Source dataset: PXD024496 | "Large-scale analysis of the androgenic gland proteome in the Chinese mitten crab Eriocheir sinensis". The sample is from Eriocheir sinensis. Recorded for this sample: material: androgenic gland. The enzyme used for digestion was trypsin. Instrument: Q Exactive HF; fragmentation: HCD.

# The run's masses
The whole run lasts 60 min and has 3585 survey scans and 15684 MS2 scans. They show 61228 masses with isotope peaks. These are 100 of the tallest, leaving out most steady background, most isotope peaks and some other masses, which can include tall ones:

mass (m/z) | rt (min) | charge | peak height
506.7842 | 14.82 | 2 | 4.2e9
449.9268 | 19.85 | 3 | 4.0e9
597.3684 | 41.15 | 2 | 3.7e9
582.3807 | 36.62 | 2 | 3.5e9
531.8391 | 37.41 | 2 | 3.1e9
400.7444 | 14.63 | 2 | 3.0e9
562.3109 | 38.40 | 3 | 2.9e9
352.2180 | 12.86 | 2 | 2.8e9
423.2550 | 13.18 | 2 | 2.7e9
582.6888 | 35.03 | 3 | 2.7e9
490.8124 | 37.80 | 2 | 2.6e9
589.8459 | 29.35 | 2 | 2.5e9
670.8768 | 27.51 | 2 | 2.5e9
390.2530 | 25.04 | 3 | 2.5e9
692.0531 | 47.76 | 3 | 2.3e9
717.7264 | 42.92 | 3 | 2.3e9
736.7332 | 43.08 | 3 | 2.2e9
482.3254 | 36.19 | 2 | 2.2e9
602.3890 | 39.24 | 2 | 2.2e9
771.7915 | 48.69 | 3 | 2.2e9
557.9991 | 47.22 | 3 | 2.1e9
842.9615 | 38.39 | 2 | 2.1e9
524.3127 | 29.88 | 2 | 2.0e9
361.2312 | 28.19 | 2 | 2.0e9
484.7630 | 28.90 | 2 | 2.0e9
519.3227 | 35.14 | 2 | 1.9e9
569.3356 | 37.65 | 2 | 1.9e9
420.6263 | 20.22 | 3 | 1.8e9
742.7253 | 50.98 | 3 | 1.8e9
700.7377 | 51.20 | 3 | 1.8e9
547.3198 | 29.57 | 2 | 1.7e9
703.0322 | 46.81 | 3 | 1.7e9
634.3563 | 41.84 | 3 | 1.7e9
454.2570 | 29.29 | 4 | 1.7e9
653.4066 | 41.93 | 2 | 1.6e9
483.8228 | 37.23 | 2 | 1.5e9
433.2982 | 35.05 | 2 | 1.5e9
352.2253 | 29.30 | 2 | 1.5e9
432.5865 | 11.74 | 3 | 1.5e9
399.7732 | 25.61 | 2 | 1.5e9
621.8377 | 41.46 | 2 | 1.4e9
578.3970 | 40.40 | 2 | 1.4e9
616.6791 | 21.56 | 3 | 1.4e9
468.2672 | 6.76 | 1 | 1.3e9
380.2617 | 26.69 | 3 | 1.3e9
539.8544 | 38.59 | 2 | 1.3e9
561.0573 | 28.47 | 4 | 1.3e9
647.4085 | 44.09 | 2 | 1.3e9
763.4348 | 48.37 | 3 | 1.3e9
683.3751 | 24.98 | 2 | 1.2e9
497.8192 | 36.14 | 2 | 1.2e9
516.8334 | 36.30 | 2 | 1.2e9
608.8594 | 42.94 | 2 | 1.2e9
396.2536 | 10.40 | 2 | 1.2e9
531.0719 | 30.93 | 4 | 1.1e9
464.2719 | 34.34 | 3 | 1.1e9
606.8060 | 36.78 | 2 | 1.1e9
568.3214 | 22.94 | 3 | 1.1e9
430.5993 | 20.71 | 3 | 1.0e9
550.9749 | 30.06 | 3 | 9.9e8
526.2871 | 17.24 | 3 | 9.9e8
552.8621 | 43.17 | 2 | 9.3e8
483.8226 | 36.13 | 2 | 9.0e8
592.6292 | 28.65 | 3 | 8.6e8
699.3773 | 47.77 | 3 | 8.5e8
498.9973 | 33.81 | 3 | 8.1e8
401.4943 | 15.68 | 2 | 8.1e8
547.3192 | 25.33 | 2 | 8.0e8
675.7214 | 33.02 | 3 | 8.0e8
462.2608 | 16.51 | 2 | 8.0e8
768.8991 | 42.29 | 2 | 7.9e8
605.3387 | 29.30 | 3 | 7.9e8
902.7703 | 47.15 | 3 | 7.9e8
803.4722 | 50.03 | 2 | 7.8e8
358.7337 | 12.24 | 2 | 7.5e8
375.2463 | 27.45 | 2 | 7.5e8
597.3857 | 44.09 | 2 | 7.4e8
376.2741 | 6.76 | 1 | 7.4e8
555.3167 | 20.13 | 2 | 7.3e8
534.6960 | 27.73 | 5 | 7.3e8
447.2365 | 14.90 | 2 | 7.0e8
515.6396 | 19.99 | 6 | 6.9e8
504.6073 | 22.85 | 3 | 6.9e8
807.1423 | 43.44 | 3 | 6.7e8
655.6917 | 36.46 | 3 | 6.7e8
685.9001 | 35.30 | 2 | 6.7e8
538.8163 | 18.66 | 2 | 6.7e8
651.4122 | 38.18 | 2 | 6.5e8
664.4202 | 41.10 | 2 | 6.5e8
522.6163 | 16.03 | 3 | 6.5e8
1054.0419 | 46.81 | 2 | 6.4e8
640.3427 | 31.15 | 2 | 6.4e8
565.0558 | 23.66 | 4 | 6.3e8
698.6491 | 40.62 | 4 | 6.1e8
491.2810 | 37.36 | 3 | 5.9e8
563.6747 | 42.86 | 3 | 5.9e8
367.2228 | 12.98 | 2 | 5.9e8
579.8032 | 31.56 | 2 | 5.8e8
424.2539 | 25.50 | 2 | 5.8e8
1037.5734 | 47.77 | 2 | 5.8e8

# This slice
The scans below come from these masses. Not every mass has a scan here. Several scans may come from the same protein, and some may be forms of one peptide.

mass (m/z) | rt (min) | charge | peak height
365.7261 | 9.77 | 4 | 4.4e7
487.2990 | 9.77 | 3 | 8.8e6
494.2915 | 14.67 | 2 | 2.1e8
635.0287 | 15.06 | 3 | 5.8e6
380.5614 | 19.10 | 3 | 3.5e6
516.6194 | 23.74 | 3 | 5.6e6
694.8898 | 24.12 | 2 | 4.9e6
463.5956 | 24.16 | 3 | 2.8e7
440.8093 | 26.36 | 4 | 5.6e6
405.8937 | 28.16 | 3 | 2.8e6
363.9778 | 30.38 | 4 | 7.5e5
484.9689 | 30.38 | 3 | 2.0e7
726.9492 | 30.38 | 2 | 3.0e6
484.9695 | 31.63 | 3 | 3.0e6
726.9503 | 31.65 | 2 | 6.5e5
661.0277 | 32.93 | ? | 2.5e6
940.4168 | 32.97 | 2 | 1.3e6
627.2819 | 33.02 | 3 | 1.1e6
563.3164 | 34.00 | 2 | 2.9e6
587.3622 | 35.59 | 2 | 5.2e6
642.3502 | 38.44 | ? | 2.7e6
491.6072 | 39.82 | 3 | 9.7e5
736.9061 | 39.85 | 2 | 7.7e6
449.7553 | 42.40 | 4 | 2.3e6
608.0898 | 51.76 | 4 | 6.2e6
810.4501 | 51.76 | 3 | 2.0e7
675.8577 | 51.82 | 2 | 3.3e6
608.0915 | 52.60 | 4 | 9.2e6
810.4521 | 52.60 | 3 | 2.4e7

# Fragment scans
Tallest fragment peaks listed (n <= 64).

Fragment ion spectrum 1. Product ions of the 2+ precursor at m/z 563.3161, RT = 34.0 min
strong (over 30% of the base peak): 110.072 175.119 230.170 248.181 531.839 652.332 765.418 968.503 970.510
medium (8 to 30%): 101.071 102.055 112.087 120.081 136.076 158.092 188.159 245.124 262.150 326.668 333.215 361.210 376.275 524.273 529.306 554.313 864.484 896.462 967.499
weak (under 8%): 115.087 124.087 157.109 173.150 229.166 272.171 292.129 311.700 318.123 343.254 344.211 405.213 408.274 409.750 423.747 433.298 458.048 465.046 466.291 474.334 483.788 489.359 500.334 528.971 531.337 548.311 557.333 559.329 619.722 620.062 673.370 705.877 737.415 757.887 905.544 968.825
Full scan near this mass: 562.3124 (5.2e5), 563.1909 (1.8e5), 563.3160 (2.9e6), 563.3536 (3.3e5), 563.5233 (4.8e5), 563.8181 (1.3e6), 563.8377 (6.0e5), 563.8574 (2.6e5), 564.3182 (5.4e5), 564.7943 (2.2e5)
First choice: (tmt)-MYQLVSR
How sure: probable
From: Cullin-1 (Cul1, A0A140D041, Eriocheir sinensis)
What each peak is: 101.071: Imm-Q | 112.087: Imm-R-NH3 | 136.076: Imm-Y | 157.109: y1-H2O | 158.092: y1-NH3 | 175.119: y1 | 230.170: tag ion | 245.124: y2-NH3 | 262.150: y2 | 333.215: a1 | 361.210: b1 | 405.213: int. YQL | 524.273: b2 | 554.313: precursor-H2O++ | 652.332: b3 | 737.415: a4 | 765.418: b4 | 864.484: b5

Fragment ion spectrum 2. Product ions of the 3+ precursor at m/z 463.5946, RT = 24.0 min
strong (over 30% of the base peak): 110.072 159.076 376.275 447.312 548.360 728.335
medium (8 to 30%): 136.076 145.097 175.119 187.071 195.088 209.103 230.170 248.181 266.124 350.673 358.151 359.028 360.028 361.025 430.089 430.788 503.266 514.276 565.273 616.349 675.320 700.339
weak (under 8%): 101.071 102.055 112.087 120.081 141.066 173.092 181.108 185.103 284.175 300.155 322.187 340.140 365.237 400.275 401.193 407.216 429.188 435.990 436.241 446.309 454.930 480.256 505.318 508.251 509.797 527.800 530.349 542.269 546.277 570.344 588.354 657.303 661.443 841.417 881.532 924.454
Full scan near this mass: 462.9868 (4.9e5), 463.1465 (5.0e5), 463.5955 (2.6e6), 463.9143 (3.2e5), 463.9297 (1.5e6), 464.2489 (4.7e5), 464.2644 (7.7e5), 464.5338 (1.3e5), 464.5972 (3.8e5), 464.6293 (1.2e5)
First choice: DAIAHGYITAK(tmt)
How sure: secure
From: Hemocyanin subunit 6 (K4EJG5, Eriocheir sinensis)
What each peak is: 110.072: Imm-H | 136.076: Imm-Y | 145.097: int. TA-CO | 159.076: a2 | 173.092: int. TA | 181.108: int. AH-CO | 187.071: b2 | 195.088: int. HG | 209.103: int. AH | 230.170: tag ion | 266.124: int. AHG | 300.155: b3 | 322.187: int. IAH | 358.151: int. HGY | 376.275: y1 | 429.188: int. AHGY | 447.312: y2 | 480.256: a5 | 508.251: b5 | 509.797: y7++ | 530.349: y3-H2O | 548.360: y3 | 565.273: b6 | 661.443: y4 | 700.339: a7 | 728.335: b7 | 841.417: b8 | 881.532: y6 | 924.454: b9-H2O

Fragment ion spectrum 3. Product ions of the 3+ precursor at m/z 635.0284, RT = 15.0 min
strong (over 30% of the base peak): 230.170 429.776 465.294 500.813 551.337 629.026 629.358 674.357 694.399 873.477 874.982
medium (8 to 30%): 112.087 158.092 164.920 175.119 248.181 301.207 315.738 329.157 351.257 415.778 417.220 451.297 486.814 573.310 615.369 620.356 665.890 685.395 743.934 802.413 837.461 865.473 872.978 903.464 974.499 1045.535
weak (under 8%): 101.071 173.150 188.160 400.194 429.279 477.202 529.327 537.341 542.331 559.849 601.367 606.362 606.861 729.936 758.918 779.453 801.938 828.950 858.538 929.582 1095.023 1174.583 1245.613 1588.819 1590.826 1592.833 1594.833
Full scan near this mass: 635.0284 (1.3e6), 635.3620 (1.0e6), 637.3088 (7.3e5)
First choice: (tmt)-AK(tmt)AEAATQTGVANGR
How sure: secure
From: ATP synthase subunit beta (ATPase, A0AAF0Z413, Eriocheir sinensis)
What each peak is: 101.071: Imm-Q | 112.087: Imm-R-NH3 | 158.092: y1-NH3 | 175.119: y1 | 230.170: tag ion | 301.207: b1 | 329.157: y3-NH3 | 400.194: y4-NH3 | 417.220: y4 | 429.776: b4++ | 465.294: b5++ | 500.813: b6++ | 542.331: b7-H2O++ | 551.337: b7++ | 573.310: y6 | 606.362: b8-H2O++ | 606.861: b8-H2O++ M+1 | 615.369: b8++ | 629.026: precursor-H2O+++ | 629.358: precursor-NH3+++ | 665.890: b9++ | 674.357: y7 | 685.395: b10-H2O++ | 694.399: b10++ | 743.934: b11++ | 779.453: b12++ | 801.938: y14++ | 802.413: y8 | 858.538: b4 | 903.464: y9 | 929.582: b5 | 974.499: y10 | 1045.535: y11 | 1174.583: y12 | 1245.613: y13

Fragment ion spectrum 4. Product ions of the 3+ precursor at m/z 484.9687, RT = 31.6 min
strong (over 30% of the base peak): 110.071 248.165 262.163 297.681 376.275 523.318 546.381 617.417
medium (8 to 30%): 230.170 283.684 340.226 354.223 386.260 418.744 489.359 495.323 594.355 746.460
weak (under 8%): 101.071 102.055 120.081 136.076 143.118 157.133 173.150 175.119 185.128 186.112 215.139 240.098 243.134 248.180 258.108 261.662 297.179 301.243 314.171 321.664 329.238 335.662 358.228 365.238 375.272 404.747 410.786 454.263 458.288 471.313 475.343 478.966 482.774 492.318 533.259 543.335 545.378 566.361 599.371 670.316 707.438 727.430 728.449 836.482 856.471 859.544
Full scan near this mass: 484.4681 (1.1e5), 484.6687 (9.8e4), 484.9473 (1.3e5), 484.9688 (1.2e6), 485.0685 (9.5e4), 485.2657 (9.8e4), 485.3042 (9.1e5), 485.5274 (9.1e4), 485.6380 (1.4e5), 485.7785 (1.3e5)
First choice: (tmt)-VGHALEAGLK(tmt)
How sure: secure
From: Triosephosphate isomerase (E2IQA7, Eriocheir sinensis)
What each peak is: 102.055: Imm-E | 110.071: Imm-H | 157.133: int. AL-CO | 185.128: int. AL | 215.139: int. LE-CO | 230.170: tag ion | 240.098: int. EAG-H2O | 243.134: int. LE | 258.108: int. EAG | 262.163: b3++ | 297.681: b4++ | 301.243: a1 | 314.171: int. ALE | 329.238: b1 | 354.223: b5++ | 376.275: y1 | 386.260: b2 | 418.744: b6++ | 454.263: b7++ | 478.966: precursor-H2O+++ | 482.774: b8++ | 489.359: y2 | 495.323: a3 | 523.318: b3 | 546.381: y3 | 566.361: a4 | 594.355: b4 | 617.417: y4 | 707.438: b5 | 728.449: y5-H2O | 746.460: y5 | 836.482: b6 | 859.544: y6

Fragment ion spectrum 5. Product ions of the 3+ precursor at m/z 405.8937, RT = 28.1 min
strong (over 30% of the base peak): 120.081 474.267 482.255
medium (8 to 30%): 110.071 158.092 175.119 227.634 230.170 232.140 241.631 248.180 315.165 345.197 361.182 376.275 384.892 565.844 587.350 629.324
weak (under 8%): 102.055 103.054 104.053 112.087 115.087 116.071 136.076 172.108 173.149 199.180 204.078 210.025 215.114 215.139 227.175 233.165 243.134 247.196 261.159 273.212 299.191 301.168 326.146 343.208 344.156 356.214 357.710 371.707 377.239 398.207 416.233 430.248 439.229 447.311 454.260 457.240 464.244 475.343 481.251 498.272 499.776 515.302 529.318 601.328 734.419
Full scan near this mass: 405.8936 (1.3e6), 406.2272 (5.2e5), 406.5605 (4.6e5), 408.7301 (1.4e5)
First choice: (tmt)-N(deam)HFILEGR
How sure: secure
From: Serine/threonine-protein phosphatase (CN-A, A0A0B4UHQ1, Eriocheir sinensis)
What each peak is: 102.055: Imm-E | 110.071: Imm-H | 112.087: Imm-R-NH3 | 120.081: Imm-F | 158.092: y1-NH3 | 175.119: y1 | 199.180: int. IL-CO | 215.114: y2-NH3 | 215.139: int. LE-CO | 227.175: int. IL | 230.170: tag ion | 232.140: y2 | 233.165: int. FI-CO | 241.631: b2++ | 243.134: int. LE | 261.159: int. FI | 315.165: b3++ | 344.156: y3-NH3 | 345.197: b1 | 361.182: y3 | 371.707: b4++ | 454.260: a2 | 457.240: y4-NH3 | 464.244: b2-H2O | 474.267: y4 | 482.255: b2 | 587.350: y5 | 601.328: a3 | 629.324: b3 | 734.419: y6

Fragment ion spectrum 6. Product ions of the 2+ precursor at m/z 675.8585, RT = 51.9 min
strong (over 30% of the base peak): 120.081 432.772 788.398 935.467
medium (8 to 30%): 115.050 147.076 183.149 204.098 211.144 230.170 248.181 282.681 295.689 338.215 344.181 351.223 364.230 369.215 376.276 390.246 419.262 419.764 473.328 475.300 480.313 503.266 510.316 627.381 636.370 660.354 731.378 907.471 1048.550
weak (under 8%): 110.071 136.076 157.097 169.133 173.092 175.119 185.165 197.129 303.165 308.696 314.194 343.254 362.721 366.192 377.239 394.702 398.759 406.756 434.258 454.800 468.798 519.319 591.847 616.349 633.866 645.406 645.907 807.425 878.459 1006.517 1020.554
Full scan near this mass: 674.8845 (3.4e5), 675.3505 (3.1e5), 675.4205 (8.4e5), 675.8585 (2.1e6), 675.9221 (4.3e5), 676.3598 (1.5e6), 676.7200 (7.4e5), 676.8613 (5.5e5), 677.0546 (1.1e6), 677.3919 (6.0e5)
First choice: (tmt)-TGDIDGFLVGGA
How sure: secure
From: Triosephosphate isomerase (E2IQA7, Eriocheir sinensis)
What each peak is: 120.081: Imm-F | 147.076: y2 | 204.098: y3 | 230.170: tag ion | 303.165: y4 | 503.266: b3 | 616.349: b4 | 731.378: b5 | 788.398: b6 | 907.471: a7 | 935.467: b7 | 1020.554: a8 | 1048.550: b8

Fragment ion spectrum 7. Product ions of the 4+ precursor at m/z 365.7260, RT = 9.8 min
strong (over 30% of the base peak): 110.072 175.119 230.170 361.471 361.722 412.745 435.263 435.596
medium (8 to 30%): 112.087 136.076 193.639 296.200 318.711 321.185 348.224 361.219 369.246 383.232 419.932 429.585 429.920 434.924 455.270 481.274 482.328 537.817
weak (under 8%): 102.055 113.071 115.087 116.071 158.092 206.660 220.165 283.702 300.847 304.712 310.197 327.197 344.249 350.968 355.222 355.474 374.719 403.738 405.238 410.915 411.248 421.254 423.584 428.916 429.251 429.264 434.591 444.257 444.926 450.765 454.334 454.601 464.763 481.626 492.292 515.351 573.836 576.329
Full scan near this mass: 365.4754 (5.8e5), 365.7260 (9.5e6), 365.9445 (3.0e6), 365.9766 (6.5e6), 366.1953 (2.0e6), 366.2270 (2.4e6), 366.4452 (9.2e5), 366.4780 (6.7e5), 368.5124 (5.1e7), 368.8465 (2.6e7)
First choice: (tmt)-RIHEYK(tmt)R
How sure: probable
From: Glycogen phosphorylase, muscle form (PYGM, P00489, Oryctolagus cuniculus), a common contaminant
What each peak is: 102.055: Imm-E | 110.072: Imm-H | 112.087: Imm-R-NH3 | 136.076: Imm-Y | 158.092: y1-NH3 | 175.119: y1 | 193.639: b1++ | 230.170: tag ion | 310.197: b3-NH3++ | 318.711: b3++ | 321.185: y5+++ | 348.224: y3++ | 361.471: precursor-NH3++++ | 361.722: precursor-NH3++++ M+1 | 374.719: b4-NH3++ | 383.232: b4++ | 403.738: y4-H2O++ | 412.745: y4++ | 429.264: b6+++ | 464.763: b5++ | 481.274: y5++ | 482.328: b2-NH3 | 515.351: y2-NH3 | 537.817: y6++

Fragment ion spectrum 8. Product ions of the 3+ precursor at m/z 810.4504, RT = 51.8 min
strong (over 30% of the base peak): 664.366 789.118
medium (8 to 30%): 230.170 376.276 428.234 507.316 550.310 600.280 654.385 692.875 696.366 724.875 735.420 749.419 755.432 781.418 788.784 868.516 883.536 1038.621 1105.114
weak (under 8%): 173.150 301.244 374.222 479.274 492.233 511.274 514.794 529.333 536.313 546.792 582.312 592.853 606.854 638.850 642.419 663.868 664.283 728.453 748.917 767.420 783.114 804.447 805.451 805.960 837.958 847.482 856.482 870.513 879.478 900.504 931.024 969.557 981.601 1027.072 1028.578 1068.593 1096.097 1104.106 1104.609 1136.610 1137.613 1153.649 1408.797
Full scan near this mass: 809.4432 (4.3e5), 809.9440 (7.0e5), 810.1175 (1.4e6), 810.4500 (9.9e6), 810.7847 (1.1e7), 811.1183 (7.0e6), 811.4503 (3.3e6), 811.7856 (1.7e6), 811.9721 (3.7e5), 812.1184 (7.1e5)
First choice: (tmt)-M(ox)N(deam)GDK(tmt)AAIDGIITFMK(tmt)
How sure: secure
From: Triosephosphate isomerase (E2IQA7, Eriocheir sinensis)
What each peak is: 230.170: tag ion | 376.276: y1 | 428.234: b2-CH4SO | 492.233: b2 | 507.316: y2 | 511.274: b5++ | 546.792: b6++ | 582.312: b7++ | 600.280: b4-CH4SO | 638.850: b8++ | 654.385: y3 | 664.283: b4 | 696.366: b9++ | 724.875: b10++ | 755.432: y4 | 781.418: b11++ | 789.118: precursor-CH4SO+++ | 804.447: precursor-H2O+++ | 837.958: b12++ | 868.516: y5 | 879.478: b13-H2O++ | 883.536: y12++ | 969.557: y14++ | 981.601: y6 | 1027.072: y15++ | 1028.578: b6-CH4SO | 1038.621: y7 | 1153.649: y8 | 1408.797: y11

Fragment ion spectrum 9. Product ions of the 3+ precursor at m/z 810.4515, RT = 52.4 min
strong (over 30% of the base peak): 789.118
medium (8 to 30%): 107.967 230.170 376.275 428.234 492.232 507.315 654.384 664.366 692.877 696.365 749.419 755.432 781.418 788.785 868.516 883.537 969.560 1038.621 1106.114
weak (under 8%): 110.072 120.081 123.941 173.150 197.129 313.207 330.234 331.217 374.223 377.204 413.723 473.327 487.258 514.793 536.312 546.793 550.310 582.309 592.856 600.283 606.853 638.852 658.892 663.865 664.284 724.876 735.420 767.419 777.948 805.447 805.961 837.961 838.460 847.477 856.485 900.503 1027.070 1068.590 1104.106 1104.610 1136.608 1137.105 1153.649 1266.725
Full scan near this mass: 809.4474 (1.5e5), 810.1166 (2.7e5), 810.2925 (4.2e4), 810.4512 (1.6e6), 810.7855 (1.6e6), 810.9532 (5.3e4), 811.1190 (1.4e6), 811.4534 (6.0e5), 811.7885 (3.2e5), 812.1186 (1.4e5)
Same precursor as scan 8. The peaks in common include that scan's y3, y4, y5, y7, y8, y12++, y14++ and y15++.
First choice: (tmt)-M(ox)N(deam)GDK(tmt)AAIDGIITFMK(tmt)
How sure: secure
From: Triosephosphate isomerase (E2IQA7, Eriocheir sinensis)
What each peak is: 120.081: Imm-F | 230.170: tag ion | 376.275: y1 | 377.204: b1 | 428.234: b2-CH4SO | 492.232: b2 | 507.315: y2 | 546.793: b6++ | 582.309: b7++ | 600.283: b4-CH4SO | 638.852: b8++ | 654.384: y3 | 664.284: b4 | 696.365: b9++ | 724.876: b10++ | 755.432: y4 | 781.418: b11++ | 789.118: precursor-CH4SO+++ | 837.961: b12++ | 838.460: b12++ M+1 | 868.516: y5 | 883.537: y12++ | 969.560: y14++ | 1027.070: y15++ | 1038.621: y7 | 1153.649: y8 | 1266.725: y9

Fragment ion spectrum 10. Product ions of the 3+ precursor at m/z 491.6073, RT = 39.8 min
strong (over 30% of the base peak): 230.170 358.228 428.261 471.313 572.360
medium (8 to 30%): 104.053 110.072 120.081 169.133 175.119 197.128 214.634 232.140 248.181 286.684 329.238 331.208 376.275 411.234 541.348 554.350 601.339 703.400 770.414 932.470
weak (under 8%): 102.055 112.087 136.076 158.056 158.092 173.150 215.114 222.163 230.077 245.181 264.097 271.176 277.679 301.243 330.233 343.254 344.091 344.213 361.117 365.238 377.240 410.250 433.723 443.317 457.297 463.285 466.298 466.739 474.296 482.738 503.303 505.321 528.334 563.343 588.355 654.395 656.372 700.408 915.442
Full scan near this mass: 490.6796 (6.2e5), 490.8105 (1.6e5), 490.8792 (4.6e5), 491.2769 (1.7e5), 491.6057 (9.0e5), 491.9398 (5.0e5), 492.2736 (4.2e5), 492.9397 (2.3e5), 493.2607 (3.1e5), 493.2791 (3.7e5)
First choice: (tmt)-QITMNDLPVGR
How sure: secure
From: thioredoxin-dependent peroxiredoxin (Prx4, A0A7G3WD95, Eriocheir sinensis)
What each peak is: 104.053: Imm-M | 112.087: Imm-R-NH3 | 158.092: y1-NH3 | 169.133: int. PV-CO | 175.119: y1 | 197.128: int. PV | 214.634: y4++ | 215.114: y2-NH3 | 230.077: int. ND | 230.170: tag ion | 232.140: y2 | 271.176: y5++ | 330.233: a1 | 331.208: y3 | 358.228: b1 | 361.117: int. MND | 410.250: y4-H2O | 411.234: y4-NH3 | 428.261: y4 | 443.317: a2 | 471.313: b2 | 541.348: y5 | 554.350: b3-H2O | 572.360: b3 | 656.372: y6 | 703.400: b4 | 770.414: y7 | 915.442: b6-NH3 | 932.470: b6

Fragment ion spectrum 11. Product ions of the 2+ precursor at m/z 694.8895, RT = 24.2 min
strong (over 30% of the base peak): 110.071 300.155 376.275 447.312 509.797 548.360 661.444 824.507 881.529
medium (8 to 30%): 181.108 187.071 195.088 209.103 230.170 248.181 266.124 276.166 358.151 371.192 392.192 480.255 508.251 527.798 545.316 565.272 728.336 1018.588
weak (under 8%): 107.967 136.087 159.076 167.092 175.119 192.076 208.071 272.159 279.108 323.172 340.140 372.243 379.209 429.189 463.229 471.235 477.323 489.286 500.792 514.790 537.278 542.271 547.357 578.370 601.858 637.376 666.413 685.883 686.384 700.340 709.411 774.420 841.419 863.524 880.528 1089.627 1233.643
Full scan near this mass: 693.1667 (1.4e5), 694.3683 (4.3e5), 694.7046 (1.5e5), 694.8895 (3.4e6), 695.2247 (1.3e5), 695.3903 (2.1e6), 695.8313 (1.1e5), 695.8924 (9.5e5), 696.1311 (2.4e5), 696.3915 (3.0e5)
The same neutral mass as scan 2, in a different charge state and at about the same time. Recurring here: scan 2's b7, b8, y1, y2, y3, y4, y6 and y7++.
First choice: DAIAHGYITAK(tmt)
How sure: secure
From: Hemocyanin subunit 6 (K4EJG5, Eriocheir sinensis)
What each peak is: 110.071: Imm-H | 159.076: a2 | 167.092: int. HG-CO | 181.108: int. AH-CO | 187.071: b2 | 195.088: int. HG | 209.103: int. AH | 230.170: tag ion | 266.124: int. AHG | 272.159: a3 | 300.155: b3 | 358.151: int. HGY | 371.192: b4 | 376.275: y1 | 379.209: int. IAHG | 429.189: int. AHGY | 447.312: y2 | 471.235: int. HGYI | 480.255: a5 | 500.792: y7-H2O++ | 508.251: b5 | 509.797: y7++ | 537.278: a6 | 545.316: y8++ | 548.360: y3 | 565.272: b6 | 601.858: y9++ | 637.376: y10++ | 661.444: y4 | 685.883: precursor-H2O++ | 686.384: precursor-H2O++ M+1 | 700.340: a7 | 728.336: b7 | 824.507: y5 | 841.419: b8 | 863.524: y6-H2O | 881.529: y6 | 1018.588: y7 | 1089.627: y8

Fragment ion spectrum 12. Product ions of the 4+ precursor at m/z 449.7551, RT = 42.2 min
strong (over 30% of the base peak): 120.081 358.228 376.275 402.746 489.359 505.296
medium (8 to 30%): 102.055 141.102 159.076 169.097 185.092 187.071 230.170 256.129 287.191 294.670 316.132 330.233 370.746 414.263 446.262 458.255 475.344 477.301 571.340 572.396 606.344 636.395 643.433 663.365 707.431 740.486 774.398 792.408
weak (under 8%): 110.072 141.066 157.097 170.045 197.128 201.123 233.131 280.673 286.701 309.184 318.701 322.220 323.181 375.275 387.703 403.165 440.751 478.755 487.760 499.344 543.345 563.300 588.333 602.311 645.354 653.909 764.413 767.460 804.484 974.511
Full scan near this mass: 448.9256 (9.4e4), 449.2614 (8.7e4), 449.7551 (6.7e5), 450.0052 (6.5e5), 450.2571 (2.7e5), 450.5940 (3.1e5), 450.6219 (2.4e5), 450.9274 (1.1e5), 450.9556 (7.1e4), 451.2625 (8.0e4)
First choice: (tmt)-GAFTGEISPAM(ox)IK(tmt)
How sure: secure
From: Triosephosphate isomerase (E2IQA7, Eriocheir sinensis)
What each peak is: 102.055: Imm-E | 120.081: Imm-F | 141.066: int. TG-H2O | 141.102: int. PA-CO | 157.097: int. SP-CO | 159.076: int. TG | 169.097: int. PA | 185.092: int. SP | 187.071: int. GE | 201.123: int. IS | 230.170: tag ion | 256.129: int. SPA | 286.701: y3-CH4SO++ | 287.191: b1 | 316.132: int. PAM(ox) | 318.701: y3++ | 330.233: a2 | 358.228: b2 | 370.746: y5-CH4SO++ | 376.275: y1 | 402.746: y5++ | 403.165: int. SPAM(ox) | 414.263: y6-CH4SO++ | 446.262: y6++ | 477.301: a3 | 489.359: y2 | 505.296: b3 | 572.396: y3-CH4SO | 588.333: b4-H2O | 606.344: b4 | 636.395: y3 | 643.433: y4-CH4SO | 645.354: b5-H2O | 663.365: b5 | 707.431: y4 | 740.486: y5-CH4SO | 764.413: a6 | 774.398: b6-H2O | 792.408: b6 | 804.484: y5 | 974.511: b8-H2O

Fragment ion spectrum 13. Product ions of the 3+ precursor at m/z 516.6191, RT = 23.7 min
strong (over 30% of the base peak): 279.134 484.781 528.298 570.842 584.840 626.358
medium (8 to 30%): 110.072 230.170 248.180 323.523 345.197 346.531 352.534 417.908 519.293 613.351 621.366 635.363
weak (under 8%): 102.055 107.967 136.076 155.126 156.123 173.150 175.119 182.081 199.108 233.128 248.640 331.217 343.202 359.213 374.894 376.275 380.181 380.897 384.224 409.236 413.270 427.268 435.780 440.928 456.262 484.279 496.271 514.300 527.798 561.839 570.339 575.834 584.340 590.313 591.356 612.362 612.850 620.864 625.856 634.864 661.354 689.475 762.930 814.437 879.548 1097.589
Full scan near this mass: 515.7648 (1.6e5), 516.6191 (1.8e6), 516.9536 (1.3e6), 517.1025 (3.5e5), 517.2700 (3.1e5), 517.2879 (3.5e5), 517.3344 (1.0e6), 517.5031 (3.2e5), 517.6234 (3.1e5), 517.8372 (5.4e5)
First choice: (tmt)-EHK(tmt)DSLTPY
How sure: secure
From: Hemocyanin subunit 6 (K4EJG5, Eriocheir sinensis)
What each peak is: 102.055: Imm-E | 110.072: Imm-H | 136.076: Imm-Y | 182.081: y1 | 199.108: int. TP | 230.170: tag ion | 248.640: b2++ | 279.134: y2 | 331.217: a1 | 359.213: b1 | 380.181: y3 | 427.268: b3++ | 484.781: b4++ | 496.271: b2 | 519.293: b5-H2O++ | 528.298: b5++ | 575.834: b6-H2O++ | 584.840: b6++ | 626.358: b7-H2O++ | 635.363: b7++

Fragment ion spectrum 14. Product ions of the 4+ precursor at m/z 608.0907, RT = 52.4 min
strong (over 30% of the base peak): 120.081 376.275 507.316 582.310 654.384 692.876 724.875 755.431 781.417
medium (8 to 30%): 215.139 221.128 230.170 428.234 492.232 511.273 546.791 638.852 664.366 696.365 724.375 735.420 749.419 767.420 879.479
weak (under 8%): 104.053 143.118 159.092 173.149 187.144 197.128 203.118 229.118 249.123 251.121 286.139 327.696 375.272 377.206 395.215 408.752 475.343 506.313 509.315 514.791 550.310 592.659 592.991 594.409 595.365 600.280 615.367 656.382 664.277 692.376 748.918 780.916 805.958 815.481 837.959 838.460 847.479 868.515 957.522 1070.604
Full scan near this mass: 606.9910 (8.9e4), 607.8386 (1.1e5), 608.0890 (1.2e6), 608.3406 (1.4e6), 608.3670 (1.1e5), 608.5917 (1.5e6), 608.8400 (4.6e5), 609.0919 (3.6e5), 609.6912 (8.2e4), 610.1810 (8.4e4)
The same neutral mass as scan 9, at another charge and at about the same time. Shared peaks include that scan's b10++, b11++, b12++, y1, y2, y3, y4 and y5.
First choice: (tmt)-M(ox)N(deam)GDK(tmt)AAIDGIITFMK(tmt)
How sure: secure
From: Triosephosphate isomerase (E2IQA7, Eriocheir sinensis)
What each peak is: 104.053: Imm-M | 120.081: Imm-F | 187.144: int. IT-CO | 197.128: int. IT-H2O | 215.139: int. IT | 221.128: int. TF-CO | 229.118: int. ID | 230.170: tag ion | 249.123: int. TF | 286.139: int. IDG | 327.696: y3++ | 376.275: y1 | 377.206: b1 | 428.234: b2-CH4SO | 492.232: b2 | 507.316: y2 | 511.273: b5++ | 546.791: b6++ | 582.310: b7++ | 600.280: b4-CH4SO | 615.367: int. DK(tmt)AA | 638.852: b8++ | 654.384: y3 | 664.277: b4 | 696.365: b9++ | 724.875: b10++ | 755.431: y4 | 781.417: b11++ | 837.959: b12++ | 838.460: b12++ M+1 | 868.515: y5 | 879.479: b13-H2O++

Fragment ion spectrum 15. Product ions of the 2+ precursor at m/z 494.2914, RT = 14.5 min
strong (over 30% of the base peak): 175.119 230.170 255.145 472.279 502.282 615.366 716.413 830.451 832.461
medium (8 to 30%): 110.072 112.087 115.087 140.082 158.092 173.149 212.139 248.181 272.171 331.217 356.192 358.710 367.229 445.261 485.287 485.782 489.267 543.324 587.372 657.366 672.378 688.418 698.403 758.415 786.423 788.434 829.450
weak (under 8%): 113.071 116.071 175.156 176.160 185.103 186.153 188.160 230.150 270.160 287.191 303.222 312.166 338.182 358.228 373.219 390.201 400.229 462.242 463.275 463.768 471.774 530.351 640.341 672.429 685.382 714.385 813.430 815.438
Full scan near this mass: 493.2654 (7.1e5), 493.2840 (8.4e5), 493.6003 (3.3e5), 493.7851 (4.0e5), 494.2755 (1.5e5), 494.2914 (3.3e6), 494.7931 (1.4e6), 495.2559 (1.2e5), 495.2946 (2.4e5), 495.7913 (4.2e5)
First choice: (tmt)-TNGITPR
How sure: secure
From: Glycogen phosphorylase, muscle form (PYGM, P00489, Oryctolagus cuniculus), a common contaminant
What each peak is: 112.087: Imm-R-NH3 | 158.092: y1-NH3 | 175.119: y1 | 230.170: tag ion | 255.145: y2-NH3 | 272.171: y2 | 303.222: a1 | 331.217: b1 | 356.192: y3-NH3 | 373.219: y3 | 445.261: b2 | 485.287: precursor-H2O++ | 485.782: precursor-NH3++ | 502.282: b3 | 543.324: y5 | 587.372: a4 | 615.366: b4 | 640.341: y6-NH3 | 657.366: y6 | 688.418: a5 | 698.403: b5-H2O | 716.413: b5

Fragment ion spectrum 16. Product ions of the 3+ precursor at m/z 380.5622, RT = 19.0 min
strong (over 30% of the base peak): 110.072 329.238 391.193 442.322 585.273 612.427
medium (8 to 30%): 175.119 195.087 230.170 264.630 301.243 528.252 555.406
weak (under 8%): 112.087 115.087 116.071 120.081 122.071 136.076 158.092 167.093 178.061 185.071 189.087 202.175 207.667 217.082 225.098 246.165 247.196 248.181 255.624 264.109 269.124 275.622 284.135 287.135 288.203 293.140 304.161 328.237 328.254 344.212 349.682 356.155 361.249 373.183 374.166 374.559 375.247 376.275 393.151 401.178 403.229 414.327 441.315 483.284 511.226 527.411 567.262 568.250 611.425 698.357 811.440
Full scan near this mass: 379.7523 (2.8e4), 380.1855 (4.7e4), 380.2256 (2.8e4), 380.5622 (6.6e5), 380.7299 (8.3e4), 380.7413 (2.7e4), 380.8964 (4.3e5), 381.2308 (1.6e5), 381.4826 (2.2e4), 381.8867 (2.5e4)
First choice: (tmt)-VILGHSER
How sure: secure
From: Triosephosphate isomerase (E2IQA7, Eriocheir sinensis)
What each peak is: 110.072: Imm-H | 112.087: Imm-R-NH3 | 158.092: y1-NH3 | 167.093: int. GH-CO | 175.119: y1 | 189.087: int. SE-CO | 195.087: int. GH | 217.082: int. SE | 225.098: int. HS | 230.170: tag ion | 255.624: y4-H2O++ | 264.630: y4++ | 284.135: y5-H2O++ | 287.135: y2-NH3 | 293.140: y5++ | 301.243: a1 | 304.161: y2 | 329.238: b1 | 349.682: y6++ | 373.183: y3-H2O | 374.166: y3-NH3 | 374.559: precursor-H2O+++ | 375.247: b5++ | 391.193: y3 | 414.327: a2 | 442.322: b2 | 483.284: b7++ | 511.226: y4-NH3 | 527.411: a3 | 528.252: y4 | 555.406: b3 | 567.262: y5-H2O | 568.250: y5-NH3 | 585.273: y5 | 612.427: b4 | 698.357: y6 | 811.440: y7

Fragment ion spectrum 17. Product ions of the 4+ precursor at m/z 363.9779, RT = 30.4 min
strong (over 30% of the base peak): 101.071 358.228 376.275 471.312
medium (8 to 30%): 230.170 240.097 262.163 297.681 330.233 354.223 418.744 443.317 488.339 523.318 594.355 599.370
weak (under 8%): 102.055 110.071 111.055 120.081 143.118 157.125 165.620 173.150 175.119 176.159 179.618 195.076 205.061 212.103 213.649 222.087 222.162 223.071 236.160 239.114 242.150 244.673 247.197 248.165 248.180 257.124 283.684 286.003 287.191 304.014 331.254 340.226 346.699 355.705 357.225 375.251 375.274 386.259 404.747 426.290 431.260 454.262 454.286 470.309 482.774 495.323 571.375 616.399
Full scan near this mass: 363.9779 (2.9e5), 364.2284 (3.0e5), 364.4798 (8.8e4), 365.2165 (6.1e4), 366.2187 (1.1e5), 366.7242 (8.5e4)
Same neutral mass as scan 4, at another charge. Recurring here: that scan's b3++, b4, b4++, b5++, b6++, b7++, b8++ and y1.
First choice: (tmt)-VGHALEAGLK(tmt)
How sure: secure
From: Triosephosphate isomerase (E2IQA7, Eriocheir sinensis)
What each peak is: 102.055: Imm-E | 110.071: Imm-H | 230.170: tag ion | 242.150: int. AGL | 262.163: b3++ | 297.681: b4++ | 354.223: b5++ | 376.275: y1 | 386.259: b2 | 418.744: b6++ | 454.262: b7++ | 482.774: b8++ | 495.323: a3 | 523.318: b3 | 594.355: b4

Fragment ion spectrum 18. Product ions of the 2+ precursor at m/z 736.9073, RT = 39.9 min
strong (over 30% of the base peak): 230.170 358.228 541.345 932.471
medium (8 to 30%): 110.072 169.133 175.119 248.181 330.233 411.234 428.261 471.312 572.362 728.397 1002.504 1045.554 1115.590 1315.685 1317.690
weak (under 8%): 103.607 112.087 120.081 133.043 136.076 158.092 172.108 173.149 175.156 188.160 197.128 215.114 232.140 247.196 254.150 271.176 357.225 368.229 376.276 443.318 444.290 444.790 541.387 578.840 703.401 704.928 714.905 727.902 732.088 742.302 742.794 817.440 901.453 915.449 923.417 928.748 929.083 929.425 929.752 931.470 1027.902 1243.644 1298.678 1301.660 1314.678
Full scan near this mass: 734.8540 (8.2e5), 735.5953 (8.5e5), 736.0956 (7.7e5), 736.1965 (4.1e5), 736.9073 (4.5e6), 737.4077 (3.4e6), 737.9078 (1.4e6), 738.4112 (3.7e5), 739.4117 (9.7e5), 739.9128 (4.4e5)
Same neutral mass as scan 10, at another charge and at about the same time. Recurring here: that scan's b3, b4, b6, y1, y2, y4, y5 and y5++.
First choice: (tmt)-QITMNDLPVGR
How sure: secure
From: thioredoxin-dependent peroxiredoxin (Prx4, A0A7G3WD95, Eriocheir sinensis)
What each peak is: 112.087: Imm-R-NH3 | 158.092: y1-NH3 | 169.133: int. PV-CO | 175.119: y1 | 197.128: int. PV | 215.114: y2-NH3 | 230.170: tag ion | 232.140: y2 | 254.150: int. PVG | 271.176: y5++ | 330.233: a1 | 358.228: b1 | 411.234: y4-NH3 | 428.261: y4 | 443.318: a2 | 471.312: b2 | 541.345: y5 | 572.362: b3 | 703.401: b4 | 727.902: precursor-H2O++ | 728.397: precursor-NH3++ | 817.440: b5 | 901.453: y8 | 915.449: b6-NH3 | 932.471: b6 | 1002.504: y9 | 1045.554: b7 | 1115.590: y10

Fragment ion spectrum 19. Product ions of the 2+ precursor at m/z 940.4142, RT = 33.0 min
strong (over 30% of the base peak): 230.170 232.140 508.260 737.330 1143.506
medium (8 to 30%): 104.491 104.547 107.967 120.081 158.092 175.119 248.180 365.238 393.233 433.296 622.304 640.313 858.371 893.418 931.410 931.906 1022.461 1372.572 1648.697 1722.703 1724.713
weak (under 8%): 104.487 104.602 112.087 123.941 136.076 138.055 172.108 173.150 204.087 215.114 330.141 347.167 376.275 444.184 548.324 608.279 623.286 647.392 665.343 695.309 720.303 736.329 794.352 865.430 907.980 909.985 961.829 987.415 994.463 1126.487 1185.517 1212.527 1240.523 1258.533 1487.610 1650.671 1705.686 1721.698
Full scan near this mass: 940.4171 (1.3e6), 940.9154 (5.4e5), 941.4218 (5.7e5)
First choice: (tmt)-YDNN(deam)GVEYSFNDGR
How sure: secure
From: Hemocyanin subunit 6 (K4EJG5, Eriocheir sinensis)
What each peak is: 112.087: Imm-R-NH3 | 120.081: Imm-F | 136.076: Imm-Y | 158.092: y1-NH3 | 175.119: y1 | 215.114: y2-NH3 | 230.170: tag ion | 232.140: y2 | 330.141: y3-NH3 | 347.167: y3 | 365.238: a1 | 393.233: b1 | 444.184: y4-NH3 | 508.260: b2 | 608.279: y5 | 622.304: b3 | 695.309: y6 | 720.303: b4-NH3 | 737.330: b4 | 794.352: b5 | 858.371: y7 | 865.430: a6 | 893.418: b6 | 931.410: precursor-H2O++ | 931.906: precursor-NH3++ | 987.415: y8 | 994.463: a7 | 1022.461: b7 | 1126.487: y10-NH3 | 1143.506: y10 | 1185.517: b8 | 1240.523: y11-H2O | 1258.533: y11 | 1372.572: y12 | 1487.610: y13 | 1648.697: b12

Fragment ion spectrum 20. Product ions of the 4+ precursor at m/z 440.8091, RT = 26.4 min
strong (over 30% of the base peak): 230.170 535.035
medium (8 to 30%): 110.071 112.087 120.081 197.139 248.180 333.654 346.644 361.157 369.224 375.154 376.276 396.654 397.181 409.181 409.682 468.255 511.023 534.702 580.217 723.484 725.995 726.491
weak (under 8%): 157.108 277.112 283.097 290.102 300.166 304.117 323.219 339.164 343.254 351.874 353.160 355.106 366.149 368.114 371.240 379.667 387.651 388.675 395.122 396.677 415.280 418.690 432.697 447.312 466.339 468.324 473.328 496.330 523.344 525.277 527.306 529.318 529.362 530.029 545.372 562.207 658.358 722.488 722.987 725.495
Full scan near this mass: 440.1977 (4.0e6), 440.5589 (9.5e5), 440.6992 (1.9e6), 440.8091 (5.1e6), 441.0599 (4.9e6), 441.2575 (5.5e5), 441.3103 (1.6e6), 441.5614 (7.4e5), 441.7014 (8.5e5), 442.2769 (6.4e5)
First choice: (tmt)-IK(tmt)EVVK(tmt)K(tmt)
How sure: outside chance
From: Heat shock protein 83 (I6LKT2, Eriocheir sinensis), if the peptide is right
What each peak is: 230.170: tag ion | 343.254: b1 | 376.276: y1 | 415.280: b3++ | 466.339: y4++ | 473.328: y6+++

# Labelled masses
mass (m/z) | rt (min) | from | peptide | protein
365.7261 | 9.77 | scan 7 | (tmt)-RIHEYK(tmt)R | PYGM of Oryctolagus cuniculus, a contaminant
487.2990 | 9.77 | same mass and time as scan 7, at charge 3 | (tmt)-RIHEYK(tmt)R | PYGM of Oryctolagus cuniculus, a contaminant
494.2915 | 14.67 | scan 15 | (tmt)-TNGITPR | PYGM of Oryctolagus cuniculus, a contaminant
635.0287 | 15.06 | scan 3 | (tmt)-AK(tmt)AEAATQTGVANGR | ATPase
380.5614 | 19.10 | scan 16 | (tmt)-VILGHSER | Triosephosphate isomerase (E2IQA7)
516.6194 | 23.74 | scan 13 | (tmt)-EHK(tmt)DSLTPY | Hemocyanin subunit 6 (K4EJG5)
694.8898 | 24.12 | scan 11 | DAIAHGYITAK(tmt) | Hemocyanin subunit 6 (K4EJG5)
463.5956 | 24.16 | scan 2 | DAIAHGYITAK(tmt) | Hemocyanin subunit 6 (K4EJG5)
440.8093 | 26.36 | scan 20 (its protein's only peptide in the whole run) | (tmt)-IK(tmt)EVVK(tmt)K(tmt) (only a guess) | Heat shock protein 83 (I6LKT2), if the peptide is right (rests on one peptide)
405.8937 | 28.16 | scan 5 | (tmt)-N(deam)HFILEGR | CN-A
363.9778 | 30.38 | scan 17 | (tmt)-VGHALEAGLK(tmt) | Triosephosphate isomerase (E2IQA7)
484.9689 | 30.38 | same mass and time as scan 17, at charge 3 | (tmt)-VGHALEAGLK(tmt) | Triosephosphate isomerase (E2IQA7)
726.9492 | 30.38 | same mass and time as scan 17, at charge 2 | (tmt)-VGHALEAGLK(tmt) | Triosephosphate isomerase (E2IQA7)
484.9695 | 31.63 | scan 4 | (tmt)-VGHALEAGLK(tmt) | Triosephosphate isomerase (E2IQA7)
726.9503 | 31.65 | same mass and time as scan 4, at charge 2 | (tmt)-VGHALEAGLK(tmt) | Triosephosphate isomerase (E2IQA7)
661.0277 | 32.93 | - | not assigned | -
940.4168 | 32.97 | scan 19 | (tmt)-YDNN(deam)GVEYSFNDGR | Hemocyanin subunit 6 (K4EJG5)
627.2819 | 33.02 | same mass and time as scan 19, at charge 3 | (tmt)-YDNN(deam)GVEYSFNDGR | Hemocyanin subunit 6 (K4EJG5)
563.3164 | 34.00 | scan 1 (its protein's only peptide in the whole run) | (tmt)-MYQLVSR | Cul1 (rests on one peptide)
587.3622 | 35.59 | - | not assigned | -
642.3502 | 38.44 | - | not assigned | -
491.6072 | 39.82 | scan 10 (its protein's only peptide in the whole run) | (tmt)-QITMNDLPVGR | Prx4 (rests on one peptide)
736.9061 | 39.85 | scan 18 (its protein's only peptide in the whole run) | (tmt)-QITMNDLPVGR | Prx4 (rests on one peptide)
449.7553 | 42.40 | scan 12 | (tmt)-GAFTGEISPAM(ox)IK(tmt) | Triosephosphate isomerase (E2IQA7)
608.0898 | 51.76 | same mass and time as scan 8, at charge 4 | (tmt)-M(ox)N(deam)GDK(tmt)AAIDGIITFMK(tmt) | Triosephosphate isomerase (E2IQA7)
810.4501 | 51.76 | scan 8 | (tmt)-M(ox)N(deam)GDK(tmt)AAIDGIITFMK(tmt) | Triosephosphate isomerase (E2IQA7)
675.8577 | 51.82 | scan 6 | (tmt)-TGDIDGFLVGGA | Triosephosphate isomerase (E2IQA7)
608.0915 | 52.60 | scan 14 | (tmt)-M(ox)N(deam)GDK(tmt)AAIDGIITFMK(tmt) | Triosephosphate isomerase (E2IQA7)
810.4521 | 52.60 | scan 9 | (tmt)-M(ox)N(deam)GDK(tmt)AAIDGIITFMK(tmt) | Triosephosphate isomerase (E2IQA7)

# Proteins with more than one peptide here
- Scans 2, 11, 13 and 19: 3 peptides of Hemocyanin subunit 6 (K4EJG5, Eriocheir sinensis). These scans cover residues 333-343, 428-436 and 521-534 of its 688 residues.
- Scans 4, 6, 8, 9, 12, 14, 16 and 17: 5 peptides of Triosephosphate isomerase (E2IQA7, Eriocheir sinensis). These scans cover residues 15-30, 72-84, 91-98, 113-122 and 223-234 of its 248 residues.
- Scans 7 and 15: 2 peptides of Glycogen phosphorylase, muscle form (PYGM, P00489, Oryctolagus cuniculus), a common contaminant. These scans cover residues 484-490 and 570-576 of its 843 residues.